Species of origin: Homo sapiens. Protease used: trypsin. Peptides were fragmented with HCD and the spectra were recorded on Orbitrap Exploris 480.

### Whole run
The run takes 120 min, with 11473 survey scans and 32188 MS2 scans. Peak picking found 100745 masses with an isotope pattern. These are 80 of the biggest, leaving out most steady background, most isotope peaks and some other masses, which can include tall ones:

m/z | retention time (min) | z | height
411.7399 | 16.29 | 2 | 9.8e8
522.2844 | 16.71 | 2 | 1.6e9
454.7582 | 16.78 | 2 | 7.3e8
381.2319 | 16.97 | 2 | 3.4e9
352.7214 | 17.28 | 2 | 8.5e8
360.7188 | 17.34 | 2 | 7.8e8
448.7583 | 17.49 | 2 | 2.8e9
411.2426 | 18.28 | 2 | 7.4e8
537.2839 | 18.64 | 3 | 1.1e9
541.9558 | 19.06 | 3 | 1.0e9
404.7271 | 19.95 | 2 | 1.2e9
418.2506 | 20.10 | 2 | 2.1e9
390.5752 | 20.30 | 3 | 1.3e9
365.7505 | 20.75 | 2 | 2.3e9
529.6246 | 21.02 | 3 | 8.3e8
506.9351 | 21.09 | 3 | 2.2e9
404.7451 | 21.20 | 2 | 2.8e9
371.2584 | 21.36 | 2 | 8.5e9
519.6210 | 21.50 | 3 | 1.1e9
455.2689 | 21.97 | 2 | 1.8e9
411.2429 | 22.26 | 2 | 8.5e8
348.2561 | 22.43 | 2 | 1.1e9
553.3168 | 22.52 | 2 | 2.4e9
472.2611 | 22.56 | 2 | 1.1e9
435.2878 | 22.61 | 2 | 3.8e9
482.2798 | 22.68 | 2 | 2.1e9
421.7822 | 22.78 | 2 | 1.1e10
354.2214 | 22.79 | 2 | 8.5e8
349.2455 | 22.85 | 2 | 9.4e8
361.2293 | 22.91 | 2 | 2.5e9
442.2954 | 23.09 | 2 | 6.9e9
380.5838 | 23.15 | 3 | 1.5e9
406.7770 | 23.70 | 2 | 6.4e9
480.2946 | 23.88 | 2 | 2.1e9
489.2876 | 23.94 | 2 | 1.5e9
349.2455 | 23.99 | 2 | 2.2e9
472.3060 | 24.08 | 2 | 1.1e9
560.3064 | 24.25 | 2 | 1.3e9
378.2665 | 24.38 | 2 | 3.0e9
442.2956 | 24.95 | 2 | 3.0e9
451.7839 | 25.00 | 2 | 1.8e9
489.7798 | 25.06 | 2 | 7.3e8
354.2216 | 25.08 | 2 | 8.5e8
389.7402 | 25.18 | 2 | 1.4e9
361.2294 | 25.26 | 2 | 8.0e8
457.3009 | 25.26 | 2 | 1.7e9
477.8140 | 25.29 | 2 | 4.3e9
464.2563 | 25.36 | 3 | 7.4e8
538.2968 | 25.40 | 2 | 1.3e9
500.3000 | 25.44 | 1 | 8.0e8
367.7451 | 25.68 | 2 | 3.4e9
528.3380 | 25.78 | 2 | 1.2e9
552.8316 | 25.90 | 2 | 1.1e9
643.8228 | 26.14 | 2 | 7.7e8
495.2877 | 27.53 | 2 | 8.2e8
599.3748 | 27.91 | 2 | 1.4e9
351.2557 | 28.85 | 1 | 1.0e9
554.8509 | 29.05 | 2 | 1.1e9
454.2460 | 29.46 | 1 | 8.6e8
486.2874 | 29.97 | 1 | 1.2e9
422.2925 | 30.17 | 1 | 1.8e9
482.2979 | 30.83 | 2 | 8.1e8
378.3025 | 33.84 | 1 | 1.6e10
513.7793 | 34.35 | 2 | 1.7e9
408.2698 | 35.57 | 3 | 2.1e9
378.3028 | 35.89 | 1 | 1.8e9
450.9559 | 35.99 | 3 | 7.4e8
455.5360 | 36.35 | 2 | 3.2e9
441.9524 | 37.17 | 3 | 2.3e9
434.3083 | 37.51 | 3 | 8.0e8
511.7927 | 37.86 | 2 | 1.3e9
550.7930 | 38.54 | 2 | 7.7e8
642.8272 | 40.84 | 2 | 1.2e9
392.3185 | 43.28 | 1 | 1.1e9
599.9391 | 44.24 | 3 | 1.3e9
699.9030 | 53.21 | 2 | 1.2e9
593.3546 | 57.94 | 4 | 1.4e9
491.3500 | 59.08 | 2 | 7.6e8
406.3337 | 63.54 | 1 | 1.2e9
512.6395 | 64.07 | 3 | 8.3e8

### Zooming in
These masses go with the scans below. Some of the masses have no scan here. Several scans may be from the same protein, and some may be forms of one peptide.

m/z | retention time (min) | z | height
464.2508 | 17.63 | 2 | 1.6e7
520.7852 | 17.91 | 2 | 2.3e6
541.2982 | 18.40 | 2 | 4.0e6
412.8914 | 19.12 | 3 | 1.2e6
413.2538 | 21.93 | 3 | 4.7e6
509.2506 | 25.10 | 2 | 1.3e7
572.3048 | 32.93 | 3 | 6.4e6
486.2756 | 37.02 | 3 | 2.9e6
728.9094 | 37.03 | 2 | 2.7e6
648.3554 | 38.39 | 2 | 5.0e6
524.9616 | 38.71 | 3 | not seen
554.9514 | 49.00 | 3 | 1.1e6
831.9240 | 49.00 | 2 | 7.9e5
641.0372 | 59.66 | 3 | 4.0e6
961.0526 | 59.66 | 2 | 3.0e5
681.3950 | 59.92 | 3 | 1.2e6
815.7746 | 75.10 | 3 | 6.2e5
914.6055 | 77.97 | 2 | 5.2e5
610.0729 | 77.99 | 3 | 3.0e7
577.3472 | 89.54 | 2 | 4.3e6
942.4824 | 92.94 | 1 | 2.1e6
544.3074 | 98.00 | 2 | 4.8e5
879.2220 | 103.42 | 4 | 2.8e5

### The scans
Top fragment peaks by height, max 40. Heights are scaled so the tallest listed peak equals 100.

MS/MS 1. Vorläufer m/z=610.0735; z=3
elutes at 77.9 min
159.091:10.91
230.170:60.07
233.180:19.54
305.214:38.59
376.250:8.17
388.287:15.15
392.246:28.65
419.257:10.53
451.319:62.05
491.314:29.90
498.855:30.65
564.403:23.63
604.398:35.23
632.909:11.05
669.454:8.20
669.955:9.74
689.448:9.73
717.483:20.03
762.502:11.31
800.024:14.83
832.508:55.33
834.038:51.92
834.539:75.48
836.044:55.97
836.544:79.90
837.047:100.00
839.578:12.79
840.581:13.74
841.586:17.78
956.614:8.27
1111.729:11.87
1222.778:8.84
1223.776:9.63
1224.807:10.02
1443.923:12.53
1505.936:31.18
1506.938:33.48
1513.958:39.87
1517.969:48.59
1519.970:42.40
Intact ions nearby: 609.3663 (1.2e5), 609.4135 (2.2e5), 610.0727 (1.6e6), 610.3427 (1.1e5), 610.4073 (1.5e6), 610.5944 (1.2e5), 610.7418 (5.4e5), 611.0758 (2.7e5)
Explained peaks:
451.319 → y1 +K(tmtpro)
564.403 → y2 +I
498.855 → y3++ +K(tmtpro)
1111.729 → y4 +D
1224.807 → y5 +L
669.454 → y6++ +L
392.246 → b1 +(tmtpro)-S
491.314 → b2 +V
604.398 → b3 +L
717.483 → b4 +L
832.508 → b5 +D
632.909 → b6++ +K(tmtpro)
689.448 → b7++ +I
305.214 → intact tag
669.955 → y6++ M+1
Hits:
* (tmtpro)-SVLLDK(tmtpro)IK(tmtpro) - 99%
Source protein: Collagen alpha-3(VI) chain (COL6A3, P12111)

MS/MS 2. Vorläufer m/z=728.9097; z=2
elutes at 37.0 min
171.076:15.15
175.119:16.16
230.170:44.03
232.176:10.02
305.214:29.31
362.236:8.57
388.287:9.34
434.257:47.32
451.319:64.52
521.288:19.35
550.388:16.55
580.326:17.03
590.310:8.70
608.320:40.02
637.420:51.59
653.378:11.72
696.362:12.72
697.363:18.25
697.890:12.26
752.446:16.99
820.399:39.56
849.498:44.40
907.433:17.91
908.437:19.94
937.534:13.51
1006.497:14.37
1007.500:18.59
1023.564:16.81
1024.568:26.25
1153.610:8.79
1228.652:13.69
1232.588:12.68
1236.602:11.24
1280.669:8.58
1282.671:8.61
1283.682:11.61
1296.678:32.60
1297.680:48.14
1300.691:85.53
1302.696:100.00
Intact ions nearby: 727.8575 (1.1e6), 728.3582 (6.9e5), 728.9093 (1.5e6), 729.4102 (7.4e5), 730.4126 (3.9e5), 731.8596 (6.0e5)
Explained peaks:
451.319 → y1 +K(tmtpro)
550.388 → y2 +V
637.420 → y3 +S
752.446 → y4 +D
849.498 → y5 +P
1023.564 → y7 +SS
434.257 → b1 +(tmtpro)-Q(deam)
521.288 → b2 +S
608.320 → b3 +S
820.399 → b5 +PD
907.433 → b6 +S
1006.497 → b7 +V
590.310 → b3-H2O
580.326 → a3
305.214 → intact tag
908.437 → b6 M+1
Hits:
* (tmtpro)-Q(deam)SSPDSVK(tmtpro) - 99%
Source protein: Collagen alpha-3(VI) chain (COL6A3, P12111)

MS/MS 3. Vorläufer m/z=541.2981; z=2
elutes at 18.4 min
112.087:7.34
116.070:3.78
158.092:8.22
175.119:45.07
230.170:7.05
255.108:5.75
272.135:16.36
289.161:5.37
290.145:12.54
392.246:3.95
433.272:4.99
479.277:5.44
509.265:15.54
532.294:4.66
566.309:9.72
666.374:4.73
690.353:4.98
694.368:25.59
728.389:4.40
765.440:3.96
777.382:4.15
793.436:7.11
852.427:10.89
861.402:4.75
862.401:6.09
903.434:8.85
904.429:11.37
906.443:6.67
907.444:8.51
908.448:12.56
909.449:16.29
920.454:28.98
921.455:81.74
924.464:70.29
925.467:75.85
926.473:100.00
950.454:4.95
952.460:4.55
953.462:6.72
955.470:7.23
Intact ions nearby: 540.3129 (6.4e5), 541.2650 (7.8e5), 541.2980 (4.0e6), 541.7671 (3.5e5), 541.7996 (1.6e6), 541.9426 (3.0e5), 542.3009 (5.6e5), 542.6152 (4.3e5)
Explained peaks:
175.119 → y1 +R
289.161 → y2 +N
690.353 → y6
392.246 → b1 +(tmtpro)-S
479.277 → b2 +S
566.309 → b3 +S
694.368 → b4 +Q
793.436 → b5 +V
158.092 → y1-NH3
272.135 → y2-NH3
666.374 → a4
765.440 → a5
532.294 → precursor-H2O++
112.087 → R-NH3 immonium
Hits:
* (tmtpro)-SSSQVNR - 99%
Source protein: Filaggrin (FLG, P20930), a common contaminant

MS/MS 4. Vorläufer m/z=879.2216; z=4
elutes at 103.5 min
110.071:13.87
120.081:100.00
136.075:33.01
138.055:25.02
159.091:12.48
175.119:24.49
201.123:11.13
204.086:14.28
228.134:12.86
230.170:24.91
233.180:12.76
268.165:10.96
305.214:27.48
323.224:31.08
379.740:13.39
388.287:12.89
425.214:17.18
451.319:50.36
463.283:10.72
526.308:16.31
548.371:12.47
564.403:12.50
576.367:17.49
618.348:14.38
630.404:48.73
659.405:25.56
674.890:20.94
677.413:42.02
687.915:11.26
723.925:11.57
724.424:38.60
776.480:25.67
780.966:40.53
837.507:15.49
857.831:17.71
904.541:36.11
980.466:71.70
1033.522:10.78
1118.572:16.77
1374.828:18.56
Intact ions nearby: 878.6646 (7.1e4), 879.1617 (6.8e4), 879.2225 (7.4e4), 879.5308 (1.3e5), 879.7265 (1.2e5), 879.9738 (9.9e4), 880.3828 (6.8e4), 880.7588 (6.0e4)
Explained peaks:
175.119 → y1 +R
425.214 → y3 +SY
980.466 → y8
1033.522 → y14++
1118.572 → y16++ +GI
463.283 → b2 +(tmtpro)-SA
576.367 → b3 +L
677.413 → b4 +T
776.480 → b5 +V
904.541 → b6 +Q
659.405 → b4-H2O
548.371 → a3
201.123 → internal TV
228.134 → internal VQ
120.081 → F immonium
136.075 → Y immonium
305.214 → intact tag
Hits:
* (tmtpro)-SALTVQFVQGIFVEK(tmtpro)YDPTIEDSYR - 90%
Source protein: Ras-related protein Rap-1A (RAP1A, P62834) (or a close relative)

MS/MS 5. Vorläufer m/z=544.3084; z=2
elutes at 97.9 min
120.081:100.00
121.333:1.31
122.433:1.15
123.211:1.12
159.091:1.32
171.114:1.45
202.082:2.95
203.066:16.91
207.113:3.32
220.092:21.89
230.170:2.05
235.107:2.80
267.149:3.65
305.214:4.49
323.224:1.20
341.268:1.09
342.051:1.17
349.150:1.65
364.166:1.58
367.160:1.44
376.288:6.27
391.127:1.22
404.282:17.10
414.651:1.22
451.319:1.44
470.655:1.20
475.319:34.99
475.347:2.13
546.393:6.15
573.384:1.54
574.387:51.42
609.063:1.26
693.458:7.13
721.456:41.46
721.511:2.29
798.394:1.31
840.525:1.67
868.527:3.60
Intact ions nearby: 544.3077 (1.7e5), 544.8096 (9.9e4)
Explained peaks:
220.092 → y2 +SN
367.160 → y3 +F
404.282 → b1 +(tmtpro)-V
475.319 → b2 +A
574.387 → b3 +V
721.456 → b4 +F
868.527 → b5 +F
202.082 → y2-H2O
203.066 → y2-NH3
349.150 → y3-H2O
376.288 → a1
546.393 → a3
693.458 → a4
840.525 → a5
171.114 → internal AV
207.113 → internal FS-CO
235.107 → internal FS
120.081 → F immonium
305.214 → intact tag
Hits:
* (tmtpro)-VAVFFSN - 95%
Source protein: Collagen alpha-3(VI) chain (COL6A3, P12111) (or a close relative)

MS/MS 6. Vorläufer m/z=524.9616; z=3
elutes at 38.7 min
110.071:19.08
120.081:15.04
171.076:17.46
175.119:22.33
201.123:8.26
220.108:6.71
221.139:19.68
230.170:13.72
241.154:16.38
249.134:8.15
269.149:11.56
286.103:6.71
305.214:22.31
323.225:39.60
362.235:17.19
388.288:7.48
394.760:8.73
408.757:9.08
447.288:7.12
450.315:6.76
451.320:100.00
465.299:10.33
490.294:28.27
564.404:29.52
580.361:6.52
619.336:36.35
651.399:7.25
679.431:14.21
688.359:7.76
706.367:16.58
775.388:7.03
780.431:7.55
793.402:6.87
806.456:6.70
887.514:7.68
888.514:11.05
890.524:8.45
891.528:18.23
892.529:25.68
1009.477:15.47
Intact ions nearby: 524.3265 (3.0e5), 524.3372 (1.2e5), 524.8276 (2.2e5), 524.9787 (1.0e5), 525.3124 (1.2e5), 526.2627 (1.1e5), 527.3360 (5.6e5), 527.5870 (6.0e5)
Explained peaks:
451.320 → y1 +K(tmtpro)
564.404 → y2 +I
679.431 → y3 +D
362.235 → b1 +(tmtpro)-G
490.294 → b2 +Q
619.336 → b3 +E
706.367 → b4 +S
793.402 → b5 +S
1009.477 → b7 +TD
688.359 → b4-H2O
775.388 → b5-H2O
305.214 → intact tag
Hits:
* (tmtpro)-GQESSTDIK(tmtpro) - 99%
Source protein: Complement C1r subcomponent-like protein (C1RL, Q9NZP8)

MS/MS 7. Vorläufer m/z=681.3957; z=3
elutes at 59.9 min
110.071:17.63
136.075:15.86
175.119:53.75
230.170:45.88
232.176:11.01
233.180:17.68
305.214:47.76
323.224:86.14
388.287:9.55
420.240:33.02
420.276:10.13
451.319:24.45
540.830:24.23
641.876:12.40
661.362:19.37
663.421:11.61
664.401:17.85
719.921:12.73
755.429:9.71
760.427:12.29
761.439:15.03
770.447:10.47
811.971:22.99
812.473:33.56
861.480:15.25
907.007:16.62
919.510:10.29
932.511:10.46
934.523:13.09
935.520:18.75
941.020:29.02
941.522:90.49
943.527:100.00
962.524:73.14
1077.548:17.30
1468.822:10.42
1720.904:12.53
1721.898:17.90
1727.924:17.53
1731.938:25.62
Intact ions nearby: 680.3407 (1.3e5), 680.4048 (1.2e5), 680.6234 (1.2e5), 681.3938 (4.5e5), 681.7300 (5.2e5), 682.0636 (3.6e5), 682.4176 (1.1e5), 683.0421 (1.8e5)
Explained peaks:
175.119 → y1 +R
661.362 → y6
760.427 → y7 +V
861.480 → y8 +T
962.524 → y9 +T
1077.548 → y10 +D
755.429 → y11++ +K(tmtpro)
811.971 → y12++ +I
420.240 → b1 +(tmtpro)-D
540.830 → b4++ +IK(tmtpro)D
641.876 → b6++ +TT
719.921 → b8++ +VG
770.447 → b9++ +T
934.523 → b12++ +LSQ
761.439 → b9-H2O++
305.214 → intact tag
812.473 → y12++ M+1
Hits:
* (tmtpro)-DIK(tmtpro)DTTVGTLSQR - 99%
Source protein: 26S proteasome non-ATPase regulatory subunit 7 (PSMD7, P51665)

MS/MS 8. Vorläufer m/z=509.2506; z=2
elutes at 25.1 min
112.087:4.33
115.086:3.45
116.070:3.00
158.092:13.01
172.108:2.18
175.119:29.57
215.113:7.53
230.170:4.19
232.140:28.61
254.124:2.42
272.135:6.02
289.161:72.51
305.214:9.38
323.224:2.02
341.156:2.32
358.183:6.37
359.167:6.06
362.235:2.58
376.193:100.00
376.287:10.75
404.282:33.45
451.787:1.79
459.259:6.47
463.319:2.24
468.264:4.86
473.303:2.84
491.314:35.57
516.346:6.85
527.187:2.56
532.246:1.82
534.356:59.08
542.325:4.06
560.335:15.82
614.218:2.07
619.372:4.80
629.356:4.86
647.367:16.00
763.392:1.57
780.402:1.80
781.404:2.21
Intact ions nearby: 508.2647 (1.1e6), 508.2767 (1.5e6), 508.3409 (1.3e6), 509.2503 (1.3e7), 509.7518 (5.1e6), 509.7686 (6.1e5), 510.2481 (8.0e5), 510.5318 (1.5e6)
Explained peaks:
175.119 → y1 +R
232.140 → y2 +G
289.161 → y3 +G
376.193 → y4 +S
527.187 → y5 +C(triox)
614.218 → y6 +S
404.282 → b1 +(tmtpro)-V
491.314 → b2 +S
158.092 → y1-NH3
215.113 → y2-NH3
272.135 → y3-NH3
358.183 → y4-H2O
359.167 → y4-NH3
473.303 → b2-H2O
376.287 → a1
463.319 → a2
112.087 → R-NH3 immonium
305.214 → intact tag
Hits:
* (tmtpro)-VSC(triox)SGGR - 90%
Source protein: Collagen alpha-3(VI) chain (COL6A3, P12111)

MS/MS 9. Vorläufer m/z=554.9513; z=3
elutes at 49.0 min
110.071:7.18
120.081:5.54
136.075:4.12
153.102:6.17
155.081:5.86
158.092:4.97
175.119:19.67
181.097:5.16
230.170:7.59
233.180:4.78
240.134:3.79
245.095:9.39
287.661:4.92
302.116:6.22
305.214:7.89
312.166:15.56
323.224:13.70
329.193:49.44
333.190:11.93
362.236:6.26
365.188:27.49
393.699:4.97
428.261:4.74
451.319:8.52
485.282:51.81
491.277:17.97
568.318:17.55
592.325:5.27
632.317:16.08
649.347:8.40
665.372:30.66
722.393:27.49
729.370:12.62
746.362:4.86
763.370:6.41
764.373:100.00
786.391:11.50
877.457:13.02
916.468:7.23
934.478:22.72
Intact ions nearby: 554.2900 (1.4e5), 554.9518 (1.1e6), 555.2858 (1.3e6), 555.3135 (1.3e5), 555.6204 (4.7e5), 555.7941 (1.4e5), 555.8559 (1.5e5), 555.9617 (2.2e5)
Explained peaks:
175.119 → y1 +R
329.193 → y3 +PG
428.261 → y4 +V
485.282 → y5 +G
632.317 → y6 +M(ox)
729.370 → y7 +P
365.188 → y7++
786.391 → y8 +G
393.699 → y8++
362.236 → b1 +(tmtpro)-G
491.277 → b2 +E
592.325 → b3 +T
649.347 → b4 +G
764.373 → b5 +D
877.457 → b6 +L
934.478 → b7 +G
158.092 → y1-NH3
312.166 → y3-NH3
568.318 → y6-CH4SO
665.372 → y7-CH4SO
333.190 → y7-CH4SO++
722.393 → y8-CH4SO
746.362 → b5-H2O
916.468 → b7-H2O
155.081 → internal GP
245.095 → internal PM(ox)
302.116 → internal GPM(ox)
305.214 → intact tag
Hits:
* (tmtpro)-GETGDLGPM(ox)GVPGR - 99%
Source protein: Collagen alpha-3(VI) chain (COL6A3, P12111)

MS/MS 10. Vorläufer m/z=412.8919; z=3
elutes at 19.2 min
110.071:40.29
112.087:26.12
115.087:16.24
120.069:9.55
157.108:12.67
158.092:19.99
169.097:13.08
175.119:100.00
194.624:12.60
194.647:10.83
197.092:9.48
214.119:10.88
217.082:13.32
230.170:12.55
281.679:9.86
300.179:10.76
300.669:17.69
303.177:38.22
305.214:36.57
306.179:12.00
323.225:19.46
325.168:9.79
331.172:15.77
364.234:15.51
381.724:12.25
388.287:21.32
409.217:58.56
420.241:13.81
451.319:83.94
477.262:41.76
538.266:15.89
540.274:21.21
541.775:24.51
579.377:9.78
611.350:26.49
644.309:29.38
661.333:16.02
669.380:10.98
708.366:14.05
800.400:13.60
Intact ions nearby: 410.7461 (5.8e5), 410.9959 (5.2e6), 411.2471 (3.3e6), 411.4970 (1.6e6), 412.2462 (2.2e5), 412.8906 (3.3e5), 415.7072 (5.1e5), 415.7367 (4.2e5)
Explained peaks:
175.119 → y1 +R
194.624 → y3++ +GR
661.333 → y6 +GSE
331.172 → y6++
409.217 → y8++ +GV
420.241 → b1 +(tmtpro)-D
477.262 → b2 +G
157.108 → y1-H2O
158.092 → y1-NH3
644.309 → y6-NH3
800.400 → y8-NH3
214.119 → internal GVG
112.087 → R-NH3 immonium
305.214 → intact tag
Hits:
* (tmtpro)-DGVGSEGRR - 98%
Source protein: Collagen alpha-3(VI) chain (COL6A3, P12111)

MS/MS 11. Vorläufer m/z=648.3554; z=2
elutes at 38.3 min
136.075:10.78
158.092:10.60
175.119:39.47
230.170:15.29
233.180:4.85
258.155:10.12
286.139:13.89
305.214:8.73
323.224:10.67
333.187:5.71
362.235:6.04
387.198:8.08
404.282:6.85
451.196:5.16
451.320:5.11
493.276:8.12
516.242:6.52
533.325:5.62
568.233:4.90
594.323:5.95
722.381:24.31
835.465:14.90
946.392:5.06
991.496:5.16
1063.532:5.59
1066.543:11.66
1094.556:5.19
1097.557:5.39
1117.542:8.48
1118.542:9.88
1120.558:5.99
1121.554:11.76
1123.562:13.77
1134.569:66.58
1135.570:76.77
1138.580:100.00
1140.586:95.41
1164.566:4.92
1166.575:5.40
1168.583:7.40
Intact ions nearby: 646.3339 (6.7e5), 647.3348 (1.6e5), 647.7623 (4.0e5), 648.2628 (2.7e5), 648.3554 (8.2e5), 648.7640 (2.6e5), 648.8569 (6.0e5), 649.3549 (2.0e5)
Explained peaks:
175.119 → y1 +R
333.187 → y3 +GT
362.235 → b1 +(tmtpro)-G
493.276 → b2 +M
594.323 → b3 +T
722.381 → b4 +Q
835.465 → b5 +L
158.092 → y1-NH3
258.155 → y2-H2O
305.214 → intact tag
Hits:
* (tmtpro)-GMTQLQGTR - 99%
Source protein: Collagen alpha-3(VI) chain (COL6A3, P12111)

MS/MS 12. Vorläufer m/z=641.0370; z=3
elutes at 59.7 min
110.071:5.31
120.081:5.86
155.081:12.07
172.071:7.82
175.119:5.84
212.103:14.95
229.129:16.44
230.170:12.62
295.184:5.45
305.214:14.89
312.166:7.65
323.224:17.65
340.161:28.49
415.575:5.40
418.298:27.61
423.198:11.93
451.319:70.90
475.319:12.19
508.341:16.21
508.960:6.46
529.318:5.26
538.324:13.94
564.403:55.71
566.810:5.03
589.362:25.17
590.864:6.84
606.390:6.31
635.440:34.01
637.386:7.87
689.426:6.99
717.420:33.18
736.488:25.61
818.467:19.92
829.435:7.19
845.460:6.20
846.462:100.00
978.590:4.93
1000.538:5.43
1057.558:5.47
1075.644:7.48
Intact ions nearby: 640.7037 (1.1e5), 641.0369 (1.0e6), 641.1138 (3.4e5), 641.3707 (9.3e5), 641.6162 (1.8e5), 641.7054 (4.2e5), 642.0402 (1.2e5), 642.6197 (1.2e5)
Explained peaks:
451.319 → y1 +K(tmtpro)
564.403 → y2 +L
635.440 → y3 +A
736.488 → y4 +T
978.590 → y7 +GGQ
1075.644 → y8 +P
538.324 → y8++
418.298 → b1 +(tmtpro)-L
475.319 → b2 +G
589.362 → b3 +N
717.420 → b4 +Q
846.462 → b5 +E
1000.538 → b7 +PG
1057.558 → b8 +G
529.318 → y8-H2O++
829.435 → b5-NH3
689.426 → a4
818.467 → a5
155.081 → internal PG
172.071 → internal GN
212.103 → internal PGG
340.161 → internal PGGQ
305.214 → intact tag
Hits:
* (tmtpro)-LGNQEPGGQTALK(tmtpro) - 99%
Source protein: Alpha-2-antiplasmin (SERPINF2, P08697)

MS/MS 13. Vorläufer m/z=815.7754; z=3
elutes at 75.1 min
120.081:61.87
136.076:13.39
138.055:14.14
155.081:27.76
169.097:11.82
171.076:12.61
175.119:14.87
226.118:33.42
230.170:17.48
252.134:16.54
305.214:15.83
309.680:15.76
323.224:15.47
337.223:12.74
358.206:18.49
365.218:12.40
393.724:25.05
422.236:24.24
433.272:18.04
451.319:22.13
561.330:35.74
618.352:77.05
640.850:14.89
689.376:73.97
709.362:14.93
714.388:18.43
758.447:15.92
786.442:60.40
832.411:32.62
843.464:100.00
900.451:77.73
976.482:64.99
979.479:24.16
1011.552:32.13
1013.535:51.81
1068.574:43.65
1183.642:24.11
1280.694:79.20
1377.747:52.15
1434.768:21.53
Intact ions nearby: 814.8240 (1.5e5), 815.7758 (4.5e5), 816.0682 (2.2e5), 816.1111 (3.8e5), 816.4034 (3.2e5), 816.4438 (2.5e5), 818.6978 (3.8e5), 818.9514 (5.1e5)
Explained peaks:
175.119 → y1 +R
714.388 → y7
900.451 → y9 +GE
1013.535 → y10 +I
1183.642 → y12 +GL
1280.694 → y13 +P
640.850 → y13++
1377.747 → y14 +P
689.376 → y14++
1434.768 → y15 +G
433.272 → b2 +(tmtpro)-GA
561.330 → b3 +Q
618.352 → b4 +G
786.442 → b6 +PA
843.464 → b7 +G
1011.552 → b9 +PA
1068.574 → b10 +G
758.447 → a6
155.081 → internal GP
169.097 → internal PA
226.118 → internal GPA
252.134 → internal GPP
365.218 → internal PPGL
305.214 → intact tag
Hits:
* (tmtpro)-GAQGPAGPAGPPGLIGEQGISGPR - 99%
Source protein: Collagen alpha-3(VI) chain (COL6A3, P12111)

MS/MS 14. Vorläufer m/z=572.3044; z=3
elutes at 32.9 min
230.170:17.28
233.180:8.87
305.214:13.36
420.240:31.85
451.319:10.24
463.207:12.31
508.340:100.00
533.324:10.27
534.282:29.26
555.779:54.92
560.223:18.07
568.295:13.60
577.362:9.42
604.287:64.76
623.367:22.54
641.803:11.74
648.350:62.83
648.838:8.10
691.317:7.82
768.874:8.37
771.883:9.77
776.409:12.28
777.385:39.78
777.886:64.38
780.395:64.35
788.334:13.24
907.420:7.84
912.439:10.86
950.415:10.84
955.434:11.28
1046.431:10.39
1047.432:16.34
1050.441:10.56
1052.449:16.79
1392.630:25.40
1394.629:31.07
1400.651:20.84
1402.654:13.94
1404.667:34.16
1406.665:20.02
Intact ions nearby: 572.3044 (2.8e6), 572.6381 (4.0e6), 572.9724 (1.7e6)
Explained peaks:
451.319 → y1 +K(tmtpro)
508.340 → y2 +G
623.367 → y3 +D
534.282 → y6++ +QC(cam)R
420.240 → b1 +(tmtpro)-D
533.324 → b2 +L
648.350 → b3 +D
776.409 → b4 +Q
604.287 → b7++ +C(cam)RD
560.223 → internal DQC(cam)R
305.214 → intact tag
Hits:
* (tmtpro)-DLDQC(cam)RDGK(tmtpro) - 99%
Source protein: Protein S100-A10 (S100A10, P60903)

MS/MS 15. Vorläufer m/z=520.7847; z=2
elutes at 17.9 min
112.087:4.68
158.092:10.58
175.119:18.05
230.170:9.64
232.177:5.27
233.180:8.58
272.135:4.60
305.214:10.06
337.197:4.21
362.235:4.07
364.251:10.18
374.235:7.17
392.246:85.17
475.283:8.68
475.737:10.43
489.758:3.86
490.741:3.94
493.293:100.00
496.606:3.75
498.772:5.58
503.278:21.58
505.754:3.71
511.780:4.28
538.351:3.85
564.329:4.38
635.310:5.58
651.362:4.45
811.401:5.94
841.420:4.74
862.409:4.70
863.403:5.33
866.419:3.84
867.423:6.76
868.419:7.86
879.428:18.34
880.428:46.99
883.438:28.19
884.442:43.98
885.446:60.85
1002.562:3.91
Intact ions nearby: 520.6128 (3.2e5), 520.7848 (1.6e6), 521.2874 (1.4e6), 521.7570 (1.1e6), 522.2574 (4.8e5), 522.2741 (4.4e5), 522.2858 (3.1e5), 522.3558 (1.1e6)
Explained peaks:
175.119 → y1 +R
635.310 → y7
564.329 → b3 +(tmtpro)-TGT
651.362 → b4 +S
158.092 → y1-NH3
272.135 → y3-NH3
511.780 → precursor-H2O++
112.087 → R-NH3 immonium
305.214 → intact tag
Hits:
* (tmtpro)-TGTSTGGR - 90%
Source protein: Filaggrin (FLG, P20930), a common contaminant

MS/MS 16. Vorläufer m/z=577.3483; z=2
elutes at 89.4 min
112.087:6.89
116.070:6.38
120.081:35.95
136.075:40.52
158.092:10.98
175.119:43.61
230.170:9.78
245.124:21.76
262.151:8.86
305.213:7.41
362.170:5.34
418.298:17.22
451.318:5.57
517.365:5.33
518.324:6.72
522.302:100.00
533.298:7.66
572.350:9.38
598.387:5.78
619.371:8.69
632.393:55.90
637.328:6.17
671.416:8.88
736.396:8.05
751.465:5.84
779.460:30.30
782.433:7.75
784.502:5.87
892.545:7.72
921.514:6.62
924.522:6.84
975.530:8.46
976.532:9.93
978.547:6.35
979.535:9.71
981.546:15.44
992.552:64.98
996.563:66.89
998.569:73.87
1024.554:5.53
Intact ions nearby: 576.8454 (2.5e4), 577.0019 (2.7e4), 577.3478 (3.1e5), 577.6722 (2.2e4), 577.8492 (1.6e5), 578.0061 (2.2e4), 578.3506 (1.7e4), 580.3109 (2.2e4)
Explained peaks:
175.119 → y1 +R
262.151 → y2 +S
522.302 → y4 +FL
637.328 → y5 +D
736.396 → y6 +V
418.298 → b1 +(tmtpro)-L
517.365 → b2 +V
632.393 → b3 +D
779.460 → b4 +F
892.545 → b5 +L
158.092 → y1-NH3
245.124 → y2-NH3
751.465 → a4
362.170 → internal VDF
112.087 → R-NH3 immonium
120.081 → F immonium
305.213 → intact tag
Hits:
* (tmtpro)-LVDFLSR - 99%
Source protein: Collagen alpha-3(VI) chain (COL6A3, P12111)

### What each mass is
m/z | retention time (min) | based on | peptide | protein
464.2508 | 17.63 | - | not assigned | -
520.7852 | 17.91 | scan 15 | (tmtpro)-TGTSTGGR | FLG, a contaminant
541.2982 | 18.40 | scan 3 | (tmtpro)-SSSQVNR | FLG, a contaminant
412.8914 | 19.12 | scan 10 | (tmtpro)-DGVGSEGRR | COL6A3
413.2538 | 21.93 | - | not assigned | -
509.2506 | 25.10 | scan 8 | (tmtpro)-VSC(triox)SGGR | COL6A3
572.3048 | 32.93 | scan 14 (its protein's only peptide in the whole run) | (tmtpro)-DLDQC(cam)RDGK(tmtpro) | S100A10 (rests on one peptide)
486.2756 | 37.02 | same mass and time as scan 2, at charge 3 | (tmtpro)-Q(deam)SSPDSVK(tmtpro) | COL6A3
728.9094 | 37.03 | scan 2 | (tmtpro)-Q(deam)SSPDSVK(tmtpro) | COL6A3
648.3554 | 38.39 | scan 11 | (tmtpro)-GMTQLQGTR | COL6A3
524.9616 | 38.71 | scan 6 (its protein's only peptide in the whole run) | (tmtpro)-GQESSTDIK(tmtpro) | C1RL (rests on one peptide)
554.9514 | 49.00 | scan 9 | (tmtpro)-GETGDLGPM(ox)GVPGR | COL6A3
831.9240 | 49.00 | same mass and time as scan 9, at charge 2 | (tmtpro)-GETGDLGPM(ox)GVPGR | COL6A3
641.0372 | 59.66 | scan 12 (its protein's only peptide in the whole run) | (tmtpro)-LGNQEPGGQTALK(tmtpro) | SERPINF2 (rests on one peptide)
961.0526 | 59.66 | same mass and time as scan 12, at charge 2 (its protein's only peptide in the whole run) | (tmtpro)-LGNQEPGGQTALK(tmtpro) | SERPINF2 (rests on one peptide)
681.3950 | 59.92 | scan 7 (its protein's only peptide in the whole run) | (tmtpro)-DIK(tmtpro)DTTVGTLSQR | PSMD7 (rests on one peptide)
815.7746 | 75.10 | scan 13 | (tmtpro)-GAQGPAGPAGPPGLIGEQGISGPR | COL6A3
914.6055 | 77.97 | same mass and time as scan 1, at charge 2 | (tmtpro)-SVLLDK(tmtpro)IK(tmtpro) | COL6A3
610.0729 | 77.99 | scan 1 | (tmtpro)-SVLLDK(tmtpro)IK(tmtpro) | COL6A3
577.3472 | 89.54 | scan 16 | (tmtpro)-LVDFLSR | COL6A3
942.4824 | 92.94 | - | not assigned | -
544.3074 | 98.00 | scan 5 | (tmtpro)-VAVFFSN | COL6A3 (or a close relative)
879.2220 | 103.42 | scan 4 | (tmtpro)-SALTVQFVQGIFVEK(tmtpro)YDPTIEDSYR | RAP1A (or a close relative)

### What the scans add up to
- Scans 1, 2, 5, 8, 9, 10, 11, 13 and 16: 9 peptides of Collagen alpha-3(VI) chain (COL6A3, P12111). These scans cover residues 1875-1881, 1939-1946, 2171-2184, 2228-2251, 2299-2307, 2467-2474, 2511-2517 and 2698-2713 of its 3177 residues. 1 of the peptides could also come from a close relative.
- Scans 3 and 15: 2 peptides of Filaggrin (FLG, P20930), a common contaminant. These scans cover residues 267-273 and 485-492 of its 4061 residues.